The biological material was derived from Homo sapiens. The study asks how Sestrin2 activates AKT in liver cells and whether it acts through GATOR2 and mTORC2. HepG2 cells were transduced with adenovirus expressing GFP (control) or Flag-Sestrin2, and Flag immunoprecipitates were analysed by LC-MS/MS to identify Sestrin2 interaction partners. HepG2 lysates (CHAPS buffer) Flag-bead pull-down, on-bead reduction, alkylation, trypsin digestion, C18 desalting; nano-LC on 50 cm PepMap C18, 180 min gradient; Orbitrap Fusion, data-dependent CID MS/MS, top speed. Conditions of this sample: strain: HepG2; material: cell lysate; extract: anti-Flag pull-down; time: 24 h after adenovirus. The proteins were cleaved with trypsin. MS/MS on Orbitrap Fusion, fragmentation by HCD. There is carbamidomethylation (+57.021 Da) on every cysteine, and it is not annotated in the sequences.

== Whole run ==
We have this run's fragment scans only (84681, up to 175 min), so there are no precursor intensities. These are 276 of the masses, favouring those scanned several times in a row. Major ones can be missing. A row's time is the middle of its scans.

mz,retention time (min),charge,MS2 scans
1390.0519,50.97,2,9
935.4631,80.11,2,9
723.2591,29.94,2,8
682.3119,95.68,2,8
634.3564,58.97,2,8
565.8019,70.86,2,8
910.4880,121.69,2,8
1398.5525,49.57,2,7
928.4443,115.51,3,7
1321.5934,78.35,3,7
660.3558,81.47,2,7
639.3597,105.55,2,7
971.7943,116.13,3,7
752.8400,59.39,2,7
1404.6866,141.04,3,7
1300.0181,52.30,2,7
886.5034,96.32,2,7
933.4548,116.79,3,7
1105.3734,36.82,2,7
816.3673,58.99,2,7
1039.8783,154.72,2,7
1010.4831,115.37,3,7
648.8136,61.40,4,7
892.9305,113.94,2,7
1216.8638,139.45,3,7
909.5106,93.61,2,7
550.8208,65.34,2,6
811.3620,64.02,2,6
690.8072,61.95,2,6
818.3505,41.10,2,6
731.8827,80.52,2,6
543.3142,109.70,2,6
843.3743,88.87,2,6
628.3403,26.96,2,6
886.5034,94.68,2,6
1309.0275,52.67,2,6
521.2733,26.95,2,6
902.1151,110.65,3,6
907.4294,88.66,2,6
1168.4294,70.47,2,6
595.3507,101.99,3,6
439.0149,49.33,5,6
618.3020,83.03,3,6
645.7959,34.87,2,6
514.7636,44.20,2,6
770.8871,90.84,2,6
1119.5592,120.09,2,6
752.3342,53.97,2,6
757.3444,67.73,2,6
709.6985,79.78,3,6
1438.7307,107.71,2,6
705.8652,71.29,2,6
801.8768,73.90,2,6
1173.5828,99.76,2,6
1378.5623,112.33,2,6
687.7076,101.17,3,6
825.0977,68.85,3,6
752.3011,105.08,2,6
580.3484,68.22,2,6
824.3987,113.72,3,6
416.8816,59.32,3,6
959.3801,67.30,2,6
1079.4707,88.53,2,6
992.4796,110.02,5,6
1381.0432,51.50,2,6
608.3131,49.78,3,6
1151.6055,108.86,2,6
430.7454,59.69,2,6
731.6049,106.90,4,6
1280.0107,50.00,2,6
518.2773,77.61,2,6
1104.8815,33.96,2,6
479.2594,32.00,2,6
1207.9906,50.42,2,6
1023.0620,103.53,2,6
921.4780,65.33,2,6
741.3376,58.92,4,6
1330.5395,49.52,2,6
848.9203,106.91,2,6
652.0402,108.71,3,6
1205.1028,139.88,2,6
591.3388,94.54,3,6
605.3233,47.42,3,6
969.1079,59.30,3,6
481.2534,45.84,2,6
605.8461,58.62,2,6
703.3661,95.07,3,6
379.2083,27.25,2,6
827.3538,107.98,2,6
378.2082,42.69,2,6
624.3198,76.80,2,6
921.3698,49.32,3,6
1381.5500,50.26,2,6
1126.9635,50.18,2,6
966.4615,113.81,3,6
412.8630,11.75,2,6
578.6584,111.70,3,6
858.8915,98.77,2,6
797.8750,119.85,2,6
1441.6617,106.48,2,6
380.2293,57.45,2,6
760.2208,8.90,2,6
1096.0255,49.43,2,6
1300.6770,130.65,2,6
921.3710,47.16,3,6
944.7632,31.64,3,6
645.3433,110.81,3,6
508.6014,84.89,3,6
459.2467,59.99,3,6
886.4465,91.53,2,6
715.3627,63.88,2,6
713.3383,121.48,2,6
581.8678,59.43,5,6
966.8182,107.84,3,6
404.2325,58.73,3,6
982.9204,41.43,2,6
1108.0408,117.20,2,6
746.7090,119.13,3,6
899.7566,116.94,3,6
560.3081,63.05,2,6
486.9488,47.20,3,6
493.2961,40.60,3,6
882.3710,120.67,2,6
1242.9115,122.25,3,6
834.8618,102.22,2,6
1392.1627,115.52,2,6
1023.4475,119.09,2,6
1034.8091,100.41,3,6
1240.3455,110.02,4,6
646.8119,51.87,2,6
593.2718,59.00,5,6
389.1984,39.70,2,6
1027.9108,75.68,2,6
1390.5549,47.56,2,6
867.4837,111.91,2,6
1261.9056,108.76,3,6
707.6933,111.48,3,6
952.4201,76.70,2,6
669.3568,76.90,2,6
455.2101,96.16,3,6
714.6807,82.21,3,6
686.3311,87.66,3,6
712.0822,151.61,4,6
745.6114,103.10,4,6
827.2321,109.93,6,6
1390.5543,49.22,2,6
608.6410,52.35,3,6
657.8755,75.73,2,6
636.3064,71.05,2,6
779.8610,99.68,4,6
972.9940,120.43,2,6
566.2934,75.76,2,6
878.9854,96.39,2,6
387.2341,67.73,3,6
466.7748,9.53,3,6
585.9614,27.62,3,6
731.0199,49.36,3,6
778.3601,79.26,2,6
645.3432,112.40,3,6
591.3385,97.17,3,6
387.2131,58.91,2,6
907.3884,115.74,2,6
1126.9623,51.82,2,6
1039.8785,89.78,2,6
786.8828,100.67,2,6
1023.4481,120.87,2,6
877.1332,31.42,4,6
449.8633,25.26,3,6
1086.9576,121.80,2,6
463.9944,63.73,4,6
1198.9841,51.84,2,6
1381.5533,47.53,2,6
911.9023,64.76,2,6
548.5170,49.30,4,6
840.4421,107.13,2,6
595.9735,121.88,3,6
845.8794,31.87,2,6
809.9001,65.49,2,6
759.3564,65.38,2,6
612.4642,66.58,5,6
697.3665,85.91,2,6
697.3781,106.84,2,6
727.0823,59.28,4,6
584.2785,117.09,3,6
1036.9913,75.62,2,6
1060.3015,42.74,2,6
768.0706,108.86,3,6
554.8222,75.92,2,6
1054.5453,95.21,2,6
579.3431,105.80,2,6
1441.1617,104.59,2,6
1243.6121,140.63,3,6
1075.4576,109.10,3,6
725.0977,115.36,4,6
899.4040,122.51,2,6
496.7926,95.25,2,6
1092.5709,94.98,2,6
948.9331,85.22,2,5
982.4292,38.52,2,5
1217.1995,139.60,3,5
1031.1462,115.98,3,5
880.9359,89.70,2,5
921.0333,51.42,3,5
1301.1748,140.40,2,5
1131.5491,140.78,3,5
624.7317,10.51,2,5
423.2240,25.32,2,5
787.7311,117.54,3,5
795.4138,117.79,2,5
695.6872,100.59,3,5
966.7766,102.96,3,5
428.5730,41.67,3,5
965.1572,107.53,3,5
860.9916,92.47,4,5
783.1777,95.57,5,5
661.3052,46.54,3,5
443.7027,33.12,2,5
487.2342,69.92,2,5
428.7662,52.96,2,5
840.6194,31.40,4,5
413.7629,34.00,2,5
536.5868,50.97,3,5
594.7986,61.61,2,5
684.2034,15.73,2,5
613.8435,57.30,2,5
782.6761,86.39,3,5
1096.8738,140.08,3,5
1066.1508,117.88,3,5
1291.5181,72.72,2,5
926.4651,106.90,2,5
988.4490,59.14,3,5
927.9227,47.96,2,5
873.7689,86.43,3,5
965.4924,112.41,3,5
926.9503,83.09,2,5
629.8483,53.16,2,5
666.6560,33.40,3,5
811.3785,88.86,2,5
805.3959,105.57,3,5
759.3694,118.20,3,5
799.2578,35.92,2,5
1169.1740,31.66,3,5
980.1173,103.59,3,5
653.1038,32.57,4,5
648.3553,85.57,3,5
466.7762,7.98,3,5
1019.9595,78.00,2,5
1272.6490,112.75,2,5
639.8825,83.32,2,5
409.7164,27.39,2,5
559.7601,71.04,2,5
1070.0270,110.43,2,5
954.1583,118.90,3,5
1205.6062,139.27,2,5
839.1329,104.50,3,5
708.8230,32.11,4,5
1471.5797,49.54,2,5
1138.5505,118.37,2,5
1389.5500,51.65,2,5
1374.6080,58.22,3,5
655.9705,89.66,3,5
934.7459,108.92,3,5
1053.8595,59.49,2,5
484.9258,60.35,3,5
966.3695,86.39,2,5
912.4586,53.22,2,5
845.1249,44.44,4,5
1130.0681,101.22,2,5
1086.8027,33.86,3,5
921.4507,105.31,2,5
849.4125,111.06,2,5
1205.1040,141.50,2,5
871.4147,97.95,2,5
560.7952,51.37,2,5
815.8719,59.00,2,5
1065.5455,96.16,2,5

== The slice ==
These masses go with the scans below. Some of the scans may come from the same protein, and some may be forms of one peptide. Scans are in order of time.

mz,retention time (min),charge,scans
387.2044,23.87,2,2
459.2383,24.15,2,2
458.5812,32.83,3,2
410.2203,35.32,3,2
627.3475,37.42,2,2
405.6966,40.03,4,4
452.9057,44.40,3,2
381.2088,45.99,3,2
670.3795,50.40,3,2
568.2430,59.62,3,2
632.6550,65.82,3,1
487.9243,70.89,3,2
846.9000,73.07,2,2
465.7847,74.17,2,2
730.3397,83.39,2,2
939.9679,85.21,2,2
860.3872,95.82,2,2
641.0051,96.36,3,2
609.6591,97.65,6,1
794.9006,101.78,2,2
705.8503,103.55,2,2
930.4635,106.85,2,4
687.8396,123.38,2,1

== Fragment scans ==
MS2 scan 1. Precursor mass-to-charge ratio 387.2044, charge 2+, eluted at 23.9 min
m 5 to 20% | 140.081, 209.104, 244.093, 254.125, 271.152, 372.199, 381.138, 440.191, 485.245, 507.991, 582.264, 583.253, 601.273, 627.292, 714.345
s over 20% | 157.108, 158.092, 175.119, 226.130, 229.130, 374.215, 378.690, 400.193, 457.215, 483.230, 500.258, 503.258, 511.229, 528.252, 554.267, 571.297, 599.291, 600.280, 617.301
Possible identities:
* RNEGAAR (confidence 99%)
From: Eukaryotic translation initiation factor 3 subunit F (EIF3F, O00303)
Matched peaks:
| m/z | ion |
|---|---|
| 157.108 | y1-H2O |
| 158.092 | y1-NH3 |
| 175.119 | y1 |
| 229.130 | y2-NH3 |
| 244.093 | internal-NE |
| 254.125 | b2-NH3 |
| 271.152 | b2 |
| 372.199 | a3 |
| 374.215 | y4 |
| 378.690 | precursor-NH3++ |
| 400.193 | b3 |
| 440.191 | b4-NH3 |
| 457.215 | b4 |
| 485.245 | y5-H2O |
| 500.258 | a5 |
| 503.258 | y5 |
| 511.229 | b5-NH3 |
| 528.252 | b5 |
| 571.297 | a6 |
| 582.264 | b6-NH3 |
| 599.291 | b6 |
| 600.280 | y6-NH3 |
| 617.301 | y6 |

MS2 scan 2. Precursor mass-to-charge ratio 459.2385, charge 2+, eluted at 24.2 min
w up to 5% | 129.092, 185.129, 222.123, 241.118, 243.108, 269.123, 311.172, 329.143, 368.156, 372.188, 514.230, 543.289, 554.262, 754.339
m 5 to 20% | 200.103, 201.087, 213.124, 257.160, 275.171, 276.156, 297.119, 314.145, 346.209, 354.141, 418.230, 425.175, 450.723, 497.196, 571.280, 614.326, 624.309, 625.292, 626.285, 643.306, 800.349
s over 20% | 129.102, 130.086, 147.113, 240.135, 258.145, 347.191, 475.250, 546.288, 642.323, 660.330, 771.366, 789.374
Possible identities:
* KENAGAAEK (confidence 99%)
From: Insulin-like growth factor 2 mRNA-binding protein 1 (IGF2BP1, Q9NZI8) (or a close relative)
Matched peaks:
| m/z | ion |
|---|---|
| 129.102 | y1-H2O |
| 130.086 | y1-NH3 |
| 147.113 | y1 |
| 200.103 | internal-AGA |
| 201.087 | internal-AE |
| 240.135 | b2-H2O |
| 241.118 | b2-NH3 |
| 243.108 | internal-NAG |
| 258.145 | b2 |
| 276.156 | y2 |
| 314.145 | internal-NAGA |
| 329.143 | internal-GAAE |
| 347.191 | y3 |
| 372.188 | b3 |
| 418.230 | y4 |
| 450.723 | precursor-NH3++ |
| 475.250 | y5 |
| 543.289 | a6 |
| 546.288 | y6 |
| 554.262 | b6-NH3 |
| 571.280 | b6 |
| 614.326 | a7 |
| 624.309 | b7-H2O |
| 625.292 | b7-NH3 |
| 642.323 | b7 |
| 643.306 | y7-NH3 |
| 660.330 | y7 |
| 754.339 | b8-NH3 |
| 771.366 | b8 |
| 789.374 | y8 |

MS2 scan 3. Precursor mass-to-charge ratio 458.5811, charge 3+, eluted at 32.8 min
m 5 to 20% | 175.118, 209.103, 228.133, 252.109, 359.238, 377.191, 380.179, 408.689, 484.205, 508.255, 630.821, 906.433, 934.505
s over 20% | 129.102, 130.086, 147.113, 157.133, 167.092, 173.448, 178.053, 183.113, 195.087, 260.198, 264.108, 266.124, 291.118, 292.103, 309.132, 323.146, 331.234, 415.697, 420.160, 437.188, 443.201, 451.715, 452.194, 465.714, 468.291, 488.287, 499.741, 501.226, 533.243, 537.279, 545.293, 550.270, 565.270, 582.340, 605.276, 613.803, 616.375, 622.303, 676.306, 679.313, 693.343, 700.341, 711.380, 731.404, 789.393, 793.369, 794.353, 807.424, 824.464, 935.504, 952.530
Possible identities:
* LNGHQLENHALK (confidence 99%)
From: Insulin-like growth factor 2 mRNA-binding protein 1 (IGF2BP1, Q9NZI8)
Matched peaks:
| m/z | ion |
|---|---|
| 129.102 | y1-H2O |
| 130.086 | y1-NH3 |
| 147.113 | y1 |
| 228.133 | b2 |
| 260.198 | y2 |
| 309.132 | internal-NGH |
| 323.146 | internal-GHQ |
| 331.234 | y3 |
| 437.188 | internal-NGHQ |
| 468.291 | y4 |
| 508.255 | internal-HQLE |
| 533.243 | b5-NH3 |
| 545.293 | y9++ |
| 550.270 | b5 |
| 582.340 | y5 |
| 622.303 | y11-NH3++ |
| 630.821 | y11++ |
| 711.380 | y6 |
| 807.424 | y7-NH3 |
| 824.464 | y7 |
| 906.433 | b8 |
| 934.505 | y8-H2O |
| 935.504 | y8-NH3 |
| 952.530 | y8 |

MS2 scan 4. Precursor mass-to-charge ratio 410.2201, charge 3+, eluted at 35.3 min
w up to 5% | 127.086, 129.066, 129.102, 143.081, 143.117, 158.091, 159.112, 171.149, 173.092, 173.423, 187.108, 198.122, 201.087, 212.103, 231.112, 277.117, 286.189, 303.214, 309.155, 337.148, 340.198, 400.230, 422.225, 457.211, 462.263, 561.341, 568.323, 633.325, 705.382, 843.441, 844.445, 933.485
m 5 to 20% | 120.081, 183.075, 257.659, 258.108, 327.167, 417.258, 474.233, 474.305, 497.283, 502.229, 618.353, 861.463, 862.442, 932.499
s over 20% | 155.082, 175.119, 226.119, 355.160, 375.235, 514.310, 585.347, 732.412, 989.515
Possible identities:
* AAPGAEFAPNKR (confidence 99%)
From: Non-POU domain-containing octamer-binding protein (NONO, Q15233)
Matched peaks:
| m/z | ion |
|---|---|
| 120.081 | imm. F |
| 127.086 | internal-PG-CO |
| 129.066 | internal-GA |
| 143.081 | b2 |
| 155.082 | internal-PG |
| 158.091 | y1-NH3 |
| 173.092 | internal-AE-CO |
| 175.119 | y1 |
| 183.075 | internal-AE-H2O |
| 201.087 | internal-AE |
| 212.103 | internal-PN |
| 226.119 | internal-APG |
| 257.659 | y4++ |
| 258.108 | internal-GAE |
| 277.117 | internal-EF |
| 286.189 | y2-NH3 |
| 303.214 | y2 |
| 340.198 | internal-PNK |
| 355.160 | internal-PGAE |
| 400.230 | y3-NH3 |
| 417.258 | y3 |
| 422.225 | y7-H2O++ |
| 497.283 | y4-NH3 |
| 502.229 | internal-PGAEF |
| 514.310 | y4 |
| 568.323 | y5-NH3 |
| 585.347 | y5 |
| 732.412 | y6 |
| 843.441 | y7-H2O |
| 861.463 | y7 |
| 932.499 | y8 |
| 989.515 | y9 |

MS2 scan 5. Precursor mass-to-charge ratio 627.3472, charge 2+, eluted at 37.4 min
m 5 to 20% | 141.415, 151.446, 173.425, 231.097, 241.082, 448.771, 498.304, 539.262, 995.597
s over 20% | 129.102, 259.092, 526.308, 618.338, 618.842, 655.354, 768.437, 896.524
Possible identities:
* EEVKLETHIR (confidence 99%)
From: Insulin-like growth factor 2 mRNA-binding protein 1 (IGF2BP1, Q9NZI8)
Matched peaks:
| m/z | ion |
|---|---|
| 231.097 | a2 |
| 241.082 | b2-H2O |
| 259.092 | b2 |
| 448.771 | y7++ |
| 498.304 | y8++ |
| 526.308 | y4 |
| 618.338 | precursor-H2O++ |
| 618.842 | precursor-NH3++ |
| 655.354 | y5 |
| 768.437 | y6 |
| 896.524 | y7 |
| 995.597 | y8 |

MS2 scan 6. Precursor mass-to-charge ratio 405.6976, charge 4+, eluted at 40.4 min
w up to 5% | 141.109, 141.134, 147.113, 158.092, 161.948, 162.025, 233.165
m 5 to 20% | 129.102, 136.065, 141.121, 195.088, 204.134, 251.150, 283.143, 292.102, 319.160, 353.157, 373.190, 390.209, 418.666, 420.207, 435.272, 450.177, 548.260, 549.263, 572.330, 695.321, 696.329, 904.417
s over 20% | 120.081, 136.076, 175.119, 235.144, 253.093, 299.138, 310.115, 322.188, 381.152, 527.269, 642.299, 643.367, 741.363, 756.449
Possible identities:
* HDGASSDGHLAHIFR (confidence 99%)
From: Nuclear prelamin A recognition factor (NARF, Q9UHQ1)
Matched peaks:
| m/z | ion |
|---|---|
| 120.081 | imm. F |
| 158.092 | y1-NH3 |
| 175.119 | y1 |
| 195.088 | internal-GH |
| 251.150 | internal-HL |
| 253.093 | b2 |
| 292.102 | b3-H2O |
| 310.115 | b3 |
| 322.188 | y2 |
| 353.157 | a4 |
| 381.152 | b4 |
| 435.272 | y3 |
| 450.177 | b5-H2O |
| 572.330 | y4 |
| 643.367 | y5 |
| 756.449 | y6 |

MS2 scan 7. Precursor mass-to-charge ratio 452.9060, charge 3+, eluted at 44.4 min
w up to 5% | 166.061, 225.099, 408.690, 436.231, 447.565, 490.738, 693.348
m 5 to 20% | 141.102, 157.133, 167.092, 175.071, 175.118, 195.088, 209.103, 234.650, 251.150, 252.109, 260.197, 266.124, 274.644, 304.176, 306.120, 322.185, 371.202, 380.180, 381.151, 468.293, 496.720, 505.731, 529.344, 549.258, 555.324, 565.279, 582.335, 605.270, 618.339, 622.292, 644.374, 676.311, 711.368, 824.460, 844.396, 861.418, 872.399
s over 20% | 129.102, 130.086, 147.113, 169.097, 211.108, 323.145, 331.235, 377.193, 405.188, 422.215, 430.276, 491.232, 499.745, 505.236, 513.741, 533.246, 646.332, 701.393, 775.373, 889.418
Possible identities:
* LN[Ammonia-loss]GHQLENHALK (confidence 40%)
* LNGHQ[Ammonia-loss]LENHALK (confidence 30%)
Localization is not certain.
From: Insulin-like growth factor 2 mRNA-binding protein 1 (IGF2BP1, Q9NZI8), if the peptide is right
Matched peaks (first sequence):
| m/z | ion |
|---|---|
| 129.102 | y1-H2O |
| 130.086 | y1-NH3 |
| 147.113 | y1 |
| 167.092 | internal-GH-CO |
| 195.088 | internal-GH |
| 209.103 | internal-HA |
| 211.108 | b2 |
| 234.650 | y4++ |
| 252.109 | internal-NH |
| 260.197 | y2 |
| 266.124 | internal-HQ |
| 322.185 | internal-HAL |
| 323.145 | internal-GHQ |
| 331.235 | y3 |
| 377.193 | a4 |
| 381.151 | internal-ENH |
| 405.188 | b4 |
| 436.231 | internal-GHQL |
| 468.293 | y4 |
| 513.741 | b9++ |
| 533.246 | b5 |
| 549.258 | b10++ |
| 582.335 | y5 |
| 618.339 | a6 |
| 646.332 | b6 |
| 775.373 | b7 |
| 824.460 | y7 |
| 861.418 | a8 |
| 889.418 | b8 |

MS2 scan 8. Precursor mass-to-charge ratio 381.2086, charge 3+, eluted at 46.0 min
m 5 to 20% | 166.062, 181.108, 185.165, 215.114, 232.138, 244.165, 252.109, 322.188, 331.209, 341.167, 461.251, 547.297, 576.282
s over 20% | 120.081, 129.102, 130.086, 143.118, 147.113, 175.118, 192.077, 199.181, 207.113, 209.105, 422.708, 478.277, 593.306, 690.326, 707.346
Possible identities:
* ILAHNN[Deamidated]FVGR (confidence 98%)
From: Insulin-like growth factor 2 mRNA-binding protein 1 (IGF2BP1, Q9NZI8) (or a close relative)
Matched peaks:
| m/z | ion |
|---|---|
| 120.081 | imm. F |
| 175.118 | y1 |
| 181.108 | internal-AH-CO |
| 199.181 | a2 |
| 209.105 | internal-AH |
| 215.114 | y2-NH3 |
| 232.138 | y2 |
| 252.109 | internal-HN |
| 322.188 | internal-LAH |
| 331.209 | y3 |
| 422.708 | y7++ |
| 461.251 | y4-NH3 |
| 478.277 | y4 |
| 576.282 | y5-NH3 |
| 593.306 | y5 |
| 690.326 | y6-NH3 |
| 707.346 | y6 |

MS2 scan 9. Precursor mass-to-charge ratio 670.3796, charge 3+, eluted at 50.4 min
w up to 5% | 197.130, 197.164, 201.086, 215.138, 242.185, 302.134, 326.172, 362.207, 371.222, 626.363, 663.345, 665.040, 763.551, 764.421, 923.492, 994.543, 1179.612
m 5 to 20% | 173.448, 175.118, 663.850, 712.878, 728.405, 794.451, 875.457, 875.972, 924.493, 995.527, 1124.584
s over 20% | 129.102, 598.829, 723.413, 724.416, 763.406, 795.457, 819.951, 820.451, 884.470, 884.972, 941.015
Possible identities:
* KIEITVEPSQRPGTAINR (confidence 99%)
From: TGF-beta-activated kinase 1 and MAP3K7-binding protein 3 (TAB3, Q8N5C8)
Matched peaks:
| m/z | ion |
|---|---|
| 175.118 | y1 |
| 197.130 | internal-IT-H2O |
| 215.138 | internal-IT |
| 242.185 | b2 |
| 326.172 | internal-VEP |
| 371.222 | b3 |
| 598.829 | y11++ |
| 663.345 | y12++ |
| 712.878 | y13++ |
| 728.405 | y7 |
| 763.406 | y14++ |
| 795.457 | b7-H2O |
| 819.951 | y15++ |
| 820.451 | y15++ 13C |
| 875.457 | y16-H2O++ |
| 875.972 | y16-NH3++ |
| 884.470 | y16++ |
| 884.972 | y16++ 13C |
| 941.015 | y17++ |
| 994.543 | y9-H2O |
| 995.527 | y9-NH3 |
| 1179.612 | y11-NH3 |

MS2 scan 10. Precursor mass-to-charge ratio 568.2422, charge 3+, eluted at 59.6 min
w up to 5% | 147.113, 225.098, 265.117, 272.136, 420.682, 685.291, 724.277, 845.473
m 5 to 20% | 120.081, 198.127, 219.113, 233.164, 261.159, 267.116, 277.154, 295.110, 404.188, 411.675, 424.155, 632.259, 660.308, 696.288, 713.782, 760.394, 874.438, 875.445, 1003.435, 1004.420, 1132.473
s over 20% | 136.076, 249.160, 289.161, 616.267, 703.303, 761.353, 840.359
Possible identities:
* YLYMEYHSPDDNR (confidence 99%)
From: TGF-beta-activated kinase 1 and MAP3K7-binding protein 3 (TAB3, Q8N5C8)
Matched peaks:
| m/z | ion |
|---|---|
| 136.076 | imm. Y |
| 225.098 | internal-HS |
| 249.160 | a2 |
| 267.116 | internal-YM-CO |
| 272.136 | y2-NH3 |
| 277.154 | b2 |
| 289.161 | y2 |
| 295.110 | internal-YM |
| 404.188 | y3 |
| 411.675 | y7-H2O++ |
| 420.682 | y7++ |
| 424.155 | internal-YME |
| 616.267 | y5 |
| 632.259 | y10++ |
| 685.291 | y6-H2O |
| 703.303 | y6 |
| 713.782 | y11++ |
| 840.359 | y7 |
| 1003.435 | y8 |
| 1132.473 | y9 |

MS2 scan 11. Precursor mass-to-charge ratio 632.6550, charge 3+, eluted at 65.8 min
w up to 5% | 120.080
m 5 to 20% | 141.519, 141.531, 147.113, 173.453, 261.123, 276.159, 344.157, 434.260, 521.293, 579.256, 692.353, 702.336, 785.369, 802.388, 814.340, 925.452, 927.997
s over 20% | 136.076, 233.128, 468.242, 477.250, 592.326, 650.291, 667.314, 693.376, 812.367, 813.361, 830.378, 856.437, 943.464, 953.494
Possible identities:
* QGSHSVAYLPYTASSLSK (confidence 99%)
From: TGF-beta-activated kinase 1 and MAP3K7-binding protein 3 (TAB3, Q8N5C8)
Matched peaks:
| m/z | ion |
|---|---|
| 136.076 | imm. Y |
| 147.113 | y1 |
| 233.128 | internal-PY-CO |
| 261.123 | internal-PY |
| 434.260 | y4 |
| 468.242 | y9-H2O++ |
| 477.250 | y9++ |
| 521.293 | y5 |
| 579.256 | b6-NH3 |
| 592.326 | y6 |
| 650.291 | b7-NH3 |
| 667.314 | b7 |
| 693.376 | y7 |
| 802.388 | a8 |
| 812.367 | b8-H2O |
| 830.378 | b8 |
| 856.437 | y8 |
| 925.452 | b9-H2O |
| 943.464 | b9 |
| 953.494 | y9 |

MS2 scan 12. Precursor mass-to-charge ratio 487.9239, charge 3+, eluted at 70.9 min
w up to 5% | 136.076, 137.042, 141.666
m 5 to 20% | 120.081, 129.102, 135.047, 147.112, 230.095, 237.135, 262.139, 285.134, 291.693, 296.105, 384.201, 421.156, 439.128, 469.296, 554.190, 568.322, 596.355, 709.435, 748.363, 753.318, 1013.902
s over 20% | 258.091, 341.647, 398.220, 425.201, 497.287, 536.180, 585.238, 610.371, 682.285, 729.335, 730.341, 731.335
Possible identities:
* IFHVIVAPCYDK (confidence 99%)
From: Nuclear prelamin A recognition factor (NARF, Q9UHQ1)
Matched peaks:
| m/z | ion |
|---|---|
| 120.081 | imm. F |
| 129.102 | y1-H2O |
| 136.076 | imm. Y |
| 147.112 | y1 |
| 230.095 | internal-PC-CO |
| 237.135 | internal-HV |
| 258.091 | internal-PC |
| 262.139 | y2 |
| 285.134 | internal-FH |
| 341.647 | y5++ |
| 384.201 | internal-FHV |
| 398.220 | b3 |
| 421.156 | internal-PCY |
| 425.201 | y3 |
| 439.128 | internal-CYD |
| 497.287 | b4 |
| 536.180 | internal-PCYD |
| 585.238 | y4 |
| 610.371 | b5 |
| 682.285 | y5 |
| 709.435 | b6 |
| 753.318 | y6 |

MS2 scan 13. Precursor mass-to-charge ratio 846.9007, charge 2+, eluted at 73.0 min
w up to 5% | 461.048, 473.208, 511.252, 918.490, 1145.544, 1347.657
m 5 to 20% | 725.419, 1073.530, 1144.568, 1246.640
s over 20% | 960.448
Possible identities:
* VSCTTAIPTPEEMTR (confidence 60%)
From: TGF-beta-activated kinase 1 and MAP3K7-binding protein 3 (TAB3, Q8N5C8), if the peptide is right
Matched peaks:
| m/z | ion |
|---|---|
| 960.448 | y8 |
| 1073.530 | y9 |
| 1144.568 | y10 |

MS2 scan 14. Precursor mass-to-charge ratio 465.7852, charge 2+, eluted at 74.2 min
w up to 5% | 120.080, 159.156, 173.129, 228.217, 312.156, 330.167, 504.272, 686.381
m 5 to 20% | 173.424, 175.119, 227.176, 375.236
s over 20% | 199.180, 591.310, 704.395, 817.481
Possible identities:
* ILLSELSR (confidence 99%)
From: Eukaryotic translation initiation factor 2 subunit 1 (EIF2S1, P05198)
Matched peaks:
| m/z | ion |
|---|---|
| 175.119 | y1 |
| 199.180 | a2 |
| 227.176 | b2 |
| 312.156 | internal-LSE-H2O |
| 330.167 | internal-LSE |
| 375.236 | y3 |
| 504.272 | y4 |
| 591.310 | y5 |
| 686.381 | y6-H2O |
| 704.395 | y6 |
| 817.481 | y7 |

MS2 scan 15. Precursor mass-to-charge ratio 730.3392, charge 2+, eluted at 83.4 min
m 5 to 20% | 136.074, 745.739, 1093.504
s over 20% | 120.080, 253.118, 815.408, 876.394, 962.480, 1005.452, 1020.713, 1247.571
Possible identities:
* KSQCTPLFMNAY (confidence 90%)
From: Methylthioribulose-1-phosphate dehydratase (APIP, Q96GX9)
Matched peaks:
| m/z | ion |
|---|---|
| 120.080 | imm. F |
| 136.074 | imm. Y |
| 253.118 | y2 |
| 815.408 | b7 |
| 962.480 | b8 |
| 1093.504 | b9 |

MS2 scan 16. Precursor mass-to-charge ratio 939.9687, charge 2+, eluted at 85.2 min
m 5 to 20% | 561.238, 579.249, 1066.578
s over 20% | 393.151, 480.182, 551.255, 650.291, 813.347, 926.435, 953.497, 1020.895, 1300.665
Compared with scan 11, the neutral mass is about 17.02 Da lighter. Recurring here: scan 11's y9. Shifted by that mass: scan 11's b7 to 650.291, b8 to 813.347, b9 to 926.435.
Possible identities:
* [Gln->pyro-Glu]-QGSHSVAYLPYTASSLSK (confidence 90%)
From: TGF-beta-activated kinase 1 and MAP3K7-binding protein 3 (TAB3, Q8N5C8)
Matched peaks:
| m/z | ion |
|---|---|
| 393.151 | b4 |
| 480.182 | b5 |
| 551.255 | a6 |
| 561.238 | b6-H2O |
| 579.249 | b6 |
| 650.291 | b7 |
| 813.347 | b8 |
| 926.435 | b9 |
| 953.497 | y9 |
| 1066.578 | y10 |
| 1300.665 | y12 |

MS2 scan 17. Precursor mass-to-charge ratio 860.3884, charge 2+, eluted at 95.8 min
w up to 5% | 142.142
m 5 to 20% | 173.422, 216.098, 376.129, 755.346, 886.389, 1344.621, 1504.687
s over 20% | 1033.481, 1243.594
Possible identities:
* SQCTPLFMNAYTMR (confidence 90%)
From: Methylthioribulose-1-phosphate dehydratase (APIP, Q96GX9)
Matched peaks:
| m/z | ion |
|---|---|
| 216.098 | b2 |
| 376.129 | b3 |
| 755.346 | y6 |
| 886.389 | y7 |
| 1243.594 | y10 |

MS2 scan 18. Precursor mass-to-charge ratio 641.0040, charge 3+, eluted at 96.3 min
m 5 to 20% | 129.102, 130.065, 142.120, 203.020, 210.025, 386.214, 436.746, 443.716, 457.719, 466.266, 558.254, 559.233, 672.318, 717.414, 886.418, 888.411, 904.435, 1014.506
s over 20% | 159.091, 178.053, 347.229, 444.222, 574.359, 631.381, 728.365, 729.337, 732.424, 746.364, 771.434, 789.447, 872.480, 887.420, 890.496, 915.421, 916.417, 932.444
Possible identities:
* QFYHLGWVTGTGGGISLK (confidence 90%)
From: Methylthioribulose-1-phosphate dehydratase (APIP, Q96GX9)
Matched peaks:
| m/z | ion |
|---|---|
| 129.102 | y1-H2O |
| 159.091 | imm. W |
| 347.229 | y3 |
| 436.746 | y10-H2O++ |
| 444.222 | internal-GWVT |
| 457.719 | b7-H2O++ |
| 558.254 | b4-H2O |
| 559.233 | b4-NH3 |
| 574.359 | y6 |
| 631.381 | y7 |
| 672.318 | b5-NH3 |
| 729.337 | b6-NH3 |
| 732.424 | y8 |
| 746.364 | b6 |
| 771.434 | y9-H2O |
| 789.447 | y9 |
| 872.480 | y10-H2O |
| 890.496 | y10 |
| 915.421 | b7-NH3 |
| 916.417 | b7-NH3 13C |
| 932.444 | b7 |

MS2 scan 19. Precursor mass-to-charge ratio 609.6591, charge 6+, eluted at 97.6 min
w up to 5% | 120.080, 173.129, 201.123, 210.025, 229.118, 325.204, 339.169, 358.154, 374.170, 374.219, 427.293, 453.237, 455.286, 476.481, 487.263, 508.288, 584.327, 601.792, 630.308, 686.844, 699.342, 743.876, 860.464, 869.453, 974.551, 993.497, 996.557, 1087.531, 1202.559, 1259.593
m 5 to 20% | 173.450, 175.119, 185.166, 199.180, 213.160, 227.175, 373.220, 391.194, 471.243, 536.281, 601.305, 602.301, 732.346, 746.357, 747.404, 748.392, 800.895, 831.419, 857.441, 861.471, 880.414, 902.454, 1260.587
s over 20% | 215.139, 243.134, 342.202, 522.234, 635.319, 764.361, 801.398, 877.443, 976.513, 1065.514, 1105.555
Possible identities:
* DLRIRFPGFEPLTPWILDLLGHYAVMNNPTR via the M+1 peak (confidence 90%)
From: Interleukin enhancer-binding factor 2 (ILF2, Q12905)
Matched peaks:
| m/z | ion |
|---|---|
| 120.080 | imm. F |
| 175.119 | y1 |
| 201.123 | a2 |
| 229.118 | b2 |
| 373.220 | y3 |
| 487.263 | y4 |
| 601.305 | y5 |
| 601.792 | y10++ |
| 630.308 | y11++ |
| 686.844 | y12++ |
| 732.346 | y6 |
| 800.895 | y14++ |
| 801.398 | y14++ 13C |
| 831.419 | y7 |
| 857.441 | y15++ |
| 902.454 | y8 |
| 1065.514 | y9 |
| 1259.593 | y11 |
| 1260.587 | y11 13C |

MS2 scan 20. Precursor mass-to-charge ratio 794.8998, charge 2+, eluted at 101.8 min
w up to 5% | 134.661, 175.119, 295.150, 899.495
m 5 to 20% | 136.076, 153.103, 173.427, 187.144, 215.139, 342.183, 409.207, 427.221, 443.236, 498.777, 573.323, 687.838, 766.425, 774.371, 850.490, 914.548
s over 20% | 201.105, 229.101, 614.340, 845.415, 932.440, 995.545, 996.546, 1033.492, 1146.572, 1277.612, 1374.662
Possible identities:
* TLPMLTSACPGWVR (confidence 99%)
From: Nuclear prelamin A recognition factor (NARF, Q9UHQ1)
Matched peaks:
| m/z | ion |
|---|---|
| 175.119 | y1 |
| 187.144 | a2 |
| 201.105 | internal-PM-CO |
| 215.139 | b2 |
| 229.101 | internal-PM |
| 342.183 | internal-LPM |
| 443.236 | b4 |
| 614.340 | y5 |
| 687.838 | y12++ |
| 774.371 | y6 |
| 845.415 | y7 |
| 932.440 | y8 |
| 1033.492 | y9 |
| 1146.572 | y10 |
| 1277.612 | y11 |
| 1374.662 | y12 |

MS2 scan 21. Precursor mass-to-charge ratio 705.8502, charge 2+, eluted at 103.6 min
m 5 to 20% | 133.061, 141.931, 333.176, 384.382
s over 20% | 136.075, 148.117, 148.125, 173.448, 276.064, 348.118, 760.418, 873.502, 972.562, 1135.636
Possible identities:
* DCYVLSQLVGEK (confidence 90%)
From: Arsenite methyltransferase (AS3MT, Q9HBK9)
Matched peaks:
| m/z | ion |
|---|---|
| 136.075 | imm. Y |
| 276.064 | b2 |
| 333.176 | y3 |
| 760.418 | y7 |
| 873.502 | y8 |
| 972.562 | y9 |
| 1135.636 | y10 |

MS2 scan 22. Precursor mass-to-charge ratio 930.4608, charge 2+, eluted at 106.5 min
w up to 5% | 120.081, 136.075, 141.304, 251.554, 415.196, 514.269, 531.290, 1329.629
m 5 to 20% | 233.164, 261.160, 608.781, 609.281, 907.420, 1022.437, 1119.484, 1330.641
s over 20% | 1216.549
Possible identities:
* LFVGNLPPDITEEEMR (confidence 90%)
From: Non-POU domain-containing octamer-binding protein (NONO, Q15233)
Matched peaks:
| m/z | ion |
|---|---|
| 120.081 | imm. F |
| 233.164 | a2 |
| 261.160 | b2 |
| 514.269 | b5-NH3 |
| 531.290 | b5 |
| 608.781 | y10++ |
| 609.281 | y10++ 13C |
| 907.420 | y7 |
| 1022.437 | y8 |
| 1119.484 | y9 |
| 1216.549 | y10 |
| 1329.629 | y11 |
| 1330.641 | y11 13C |

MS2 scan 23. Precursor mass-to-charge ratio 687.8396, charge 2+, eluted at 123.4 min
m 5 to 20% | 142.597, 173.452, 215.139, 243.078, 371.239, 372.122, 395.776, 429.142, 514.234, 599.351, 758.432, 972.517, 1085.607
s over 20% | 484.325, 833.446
Possible identities:
* [Gln->pyro-Glu]-QMEGIYADIPVR (confidence 99%)
From: Nuclear prelamin A recognition factor (NARF, Q9UHQ1)
Matched peaks:
| m/z | ion |
|---|---|
| 243.078 | b2 |
| 371.239 | y3 |
| 372.122 | b3 |
| 429.142 | b4 |
| 484.325 | y4 |
| 599.351 | y5 |
| 833.446 | y7 |

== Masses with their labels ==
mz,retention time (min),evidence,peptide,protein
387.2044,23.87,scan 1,RNEGAAR,EIF3F
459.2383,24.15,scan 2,KENAGAAEK,IGF2BP1 (or a close relative)
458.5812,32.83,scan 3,LNGHQLENHALK,IGF2BP1
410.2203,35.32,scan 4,AAPGAEFAPNKR,NONO
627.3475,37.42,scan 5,EEVKLETHIR,IGF2BP1
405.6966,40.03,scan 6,HDGASSDGHLAHIFR,NARF
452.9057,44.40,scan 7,LN[Ammonia-loss]GHQLENHALK (only a guess),"IGF2BP1, if the peptide is right"
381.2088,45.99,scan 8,ILAHNN[Deamidated]FVGR,IGF2BP1 (or a close relative)
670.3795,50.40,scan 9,KIEITVEPSQRPGTAINR,TAB3
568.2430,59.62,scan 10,YLYMEYHSPDDNR,TAB3
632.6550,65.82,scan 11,QGSHSVAYLPYTASSLSK,TAB3
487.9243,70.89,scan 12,IFHVIVAPCYDK,NARF
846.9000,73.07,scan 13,VSCTTAIPTPEEMTR (uncertain),"TAB3, if the peptide is right"
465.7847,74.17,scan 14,ILLSELSR,EIF2S1
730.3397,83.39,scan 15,KSQCTPLFMNAY,APIP
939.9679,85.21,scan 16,[Gln->pyro-Glu]-QGSHSVAYLPYTASSLSK,TAB3
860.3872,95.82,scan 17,SQCTPLFMNAYTMR,APIP
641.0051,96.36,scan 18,QFYHLGWVTGTGGGISLK,APIP
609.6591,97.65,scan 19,DLRIRFPGFEPLTPWILDLLGHYAVMNNPTR via the M+1 peak,ILF2
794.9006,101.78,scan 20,TLPMLTSACPGWVR,NARF
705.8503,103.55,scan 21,DCYVLSQLVGEK,AS3MT
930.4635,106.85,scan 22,LFVGNLPPDITEEEMR,NONO
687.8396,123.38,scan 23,[Gln->pyro-Glu]-QMEGIYADIPVR,NARF

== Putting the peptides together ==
- Scans 2, 3, 5 and 8: 4 peptides of Insulin-like growth factor 2 mRNA-binding protein 1 (IGF2BP1, Q9NZI8). These scans cover residues 139-150, 234-242, 281-290 and 484-493 of its 577 residues. 2 of the peptides could also come from a close relative. Scan 7 may belong here too.
- Scans 4 and 22: 2 peptides of Non-POU domain-containing octamer-binding protein (NONO, Q15233). These scans cover residues 76-91 and 457-468 of its 471 residues.
- Scans 6, 12, 20 and 23: 4 peptides of Nuclear prelamin A recognition factor (NARF, Q9UHQ1). These scans cover residues 164-177, 220-231, 290-304 and 399-410 of its 456 residues.
- Scans 9, 10, 11 and 16: 3 peptides of TGF-beta-activated kinase 1 and MAP3K7-binding protein 3 (TAB3, Q8N5C8). These scans cover residues 53-65, 343-360 and 365-382 of its 712 residues. Scan 13 may belong here too.
- Scans 15, 17 and 18: 3 peptides of Methylthioribulose-1-phosphate dehydratase (APIP, Q96GX9). These scans cover residues 34-51 and 94-108 of its 242 residues.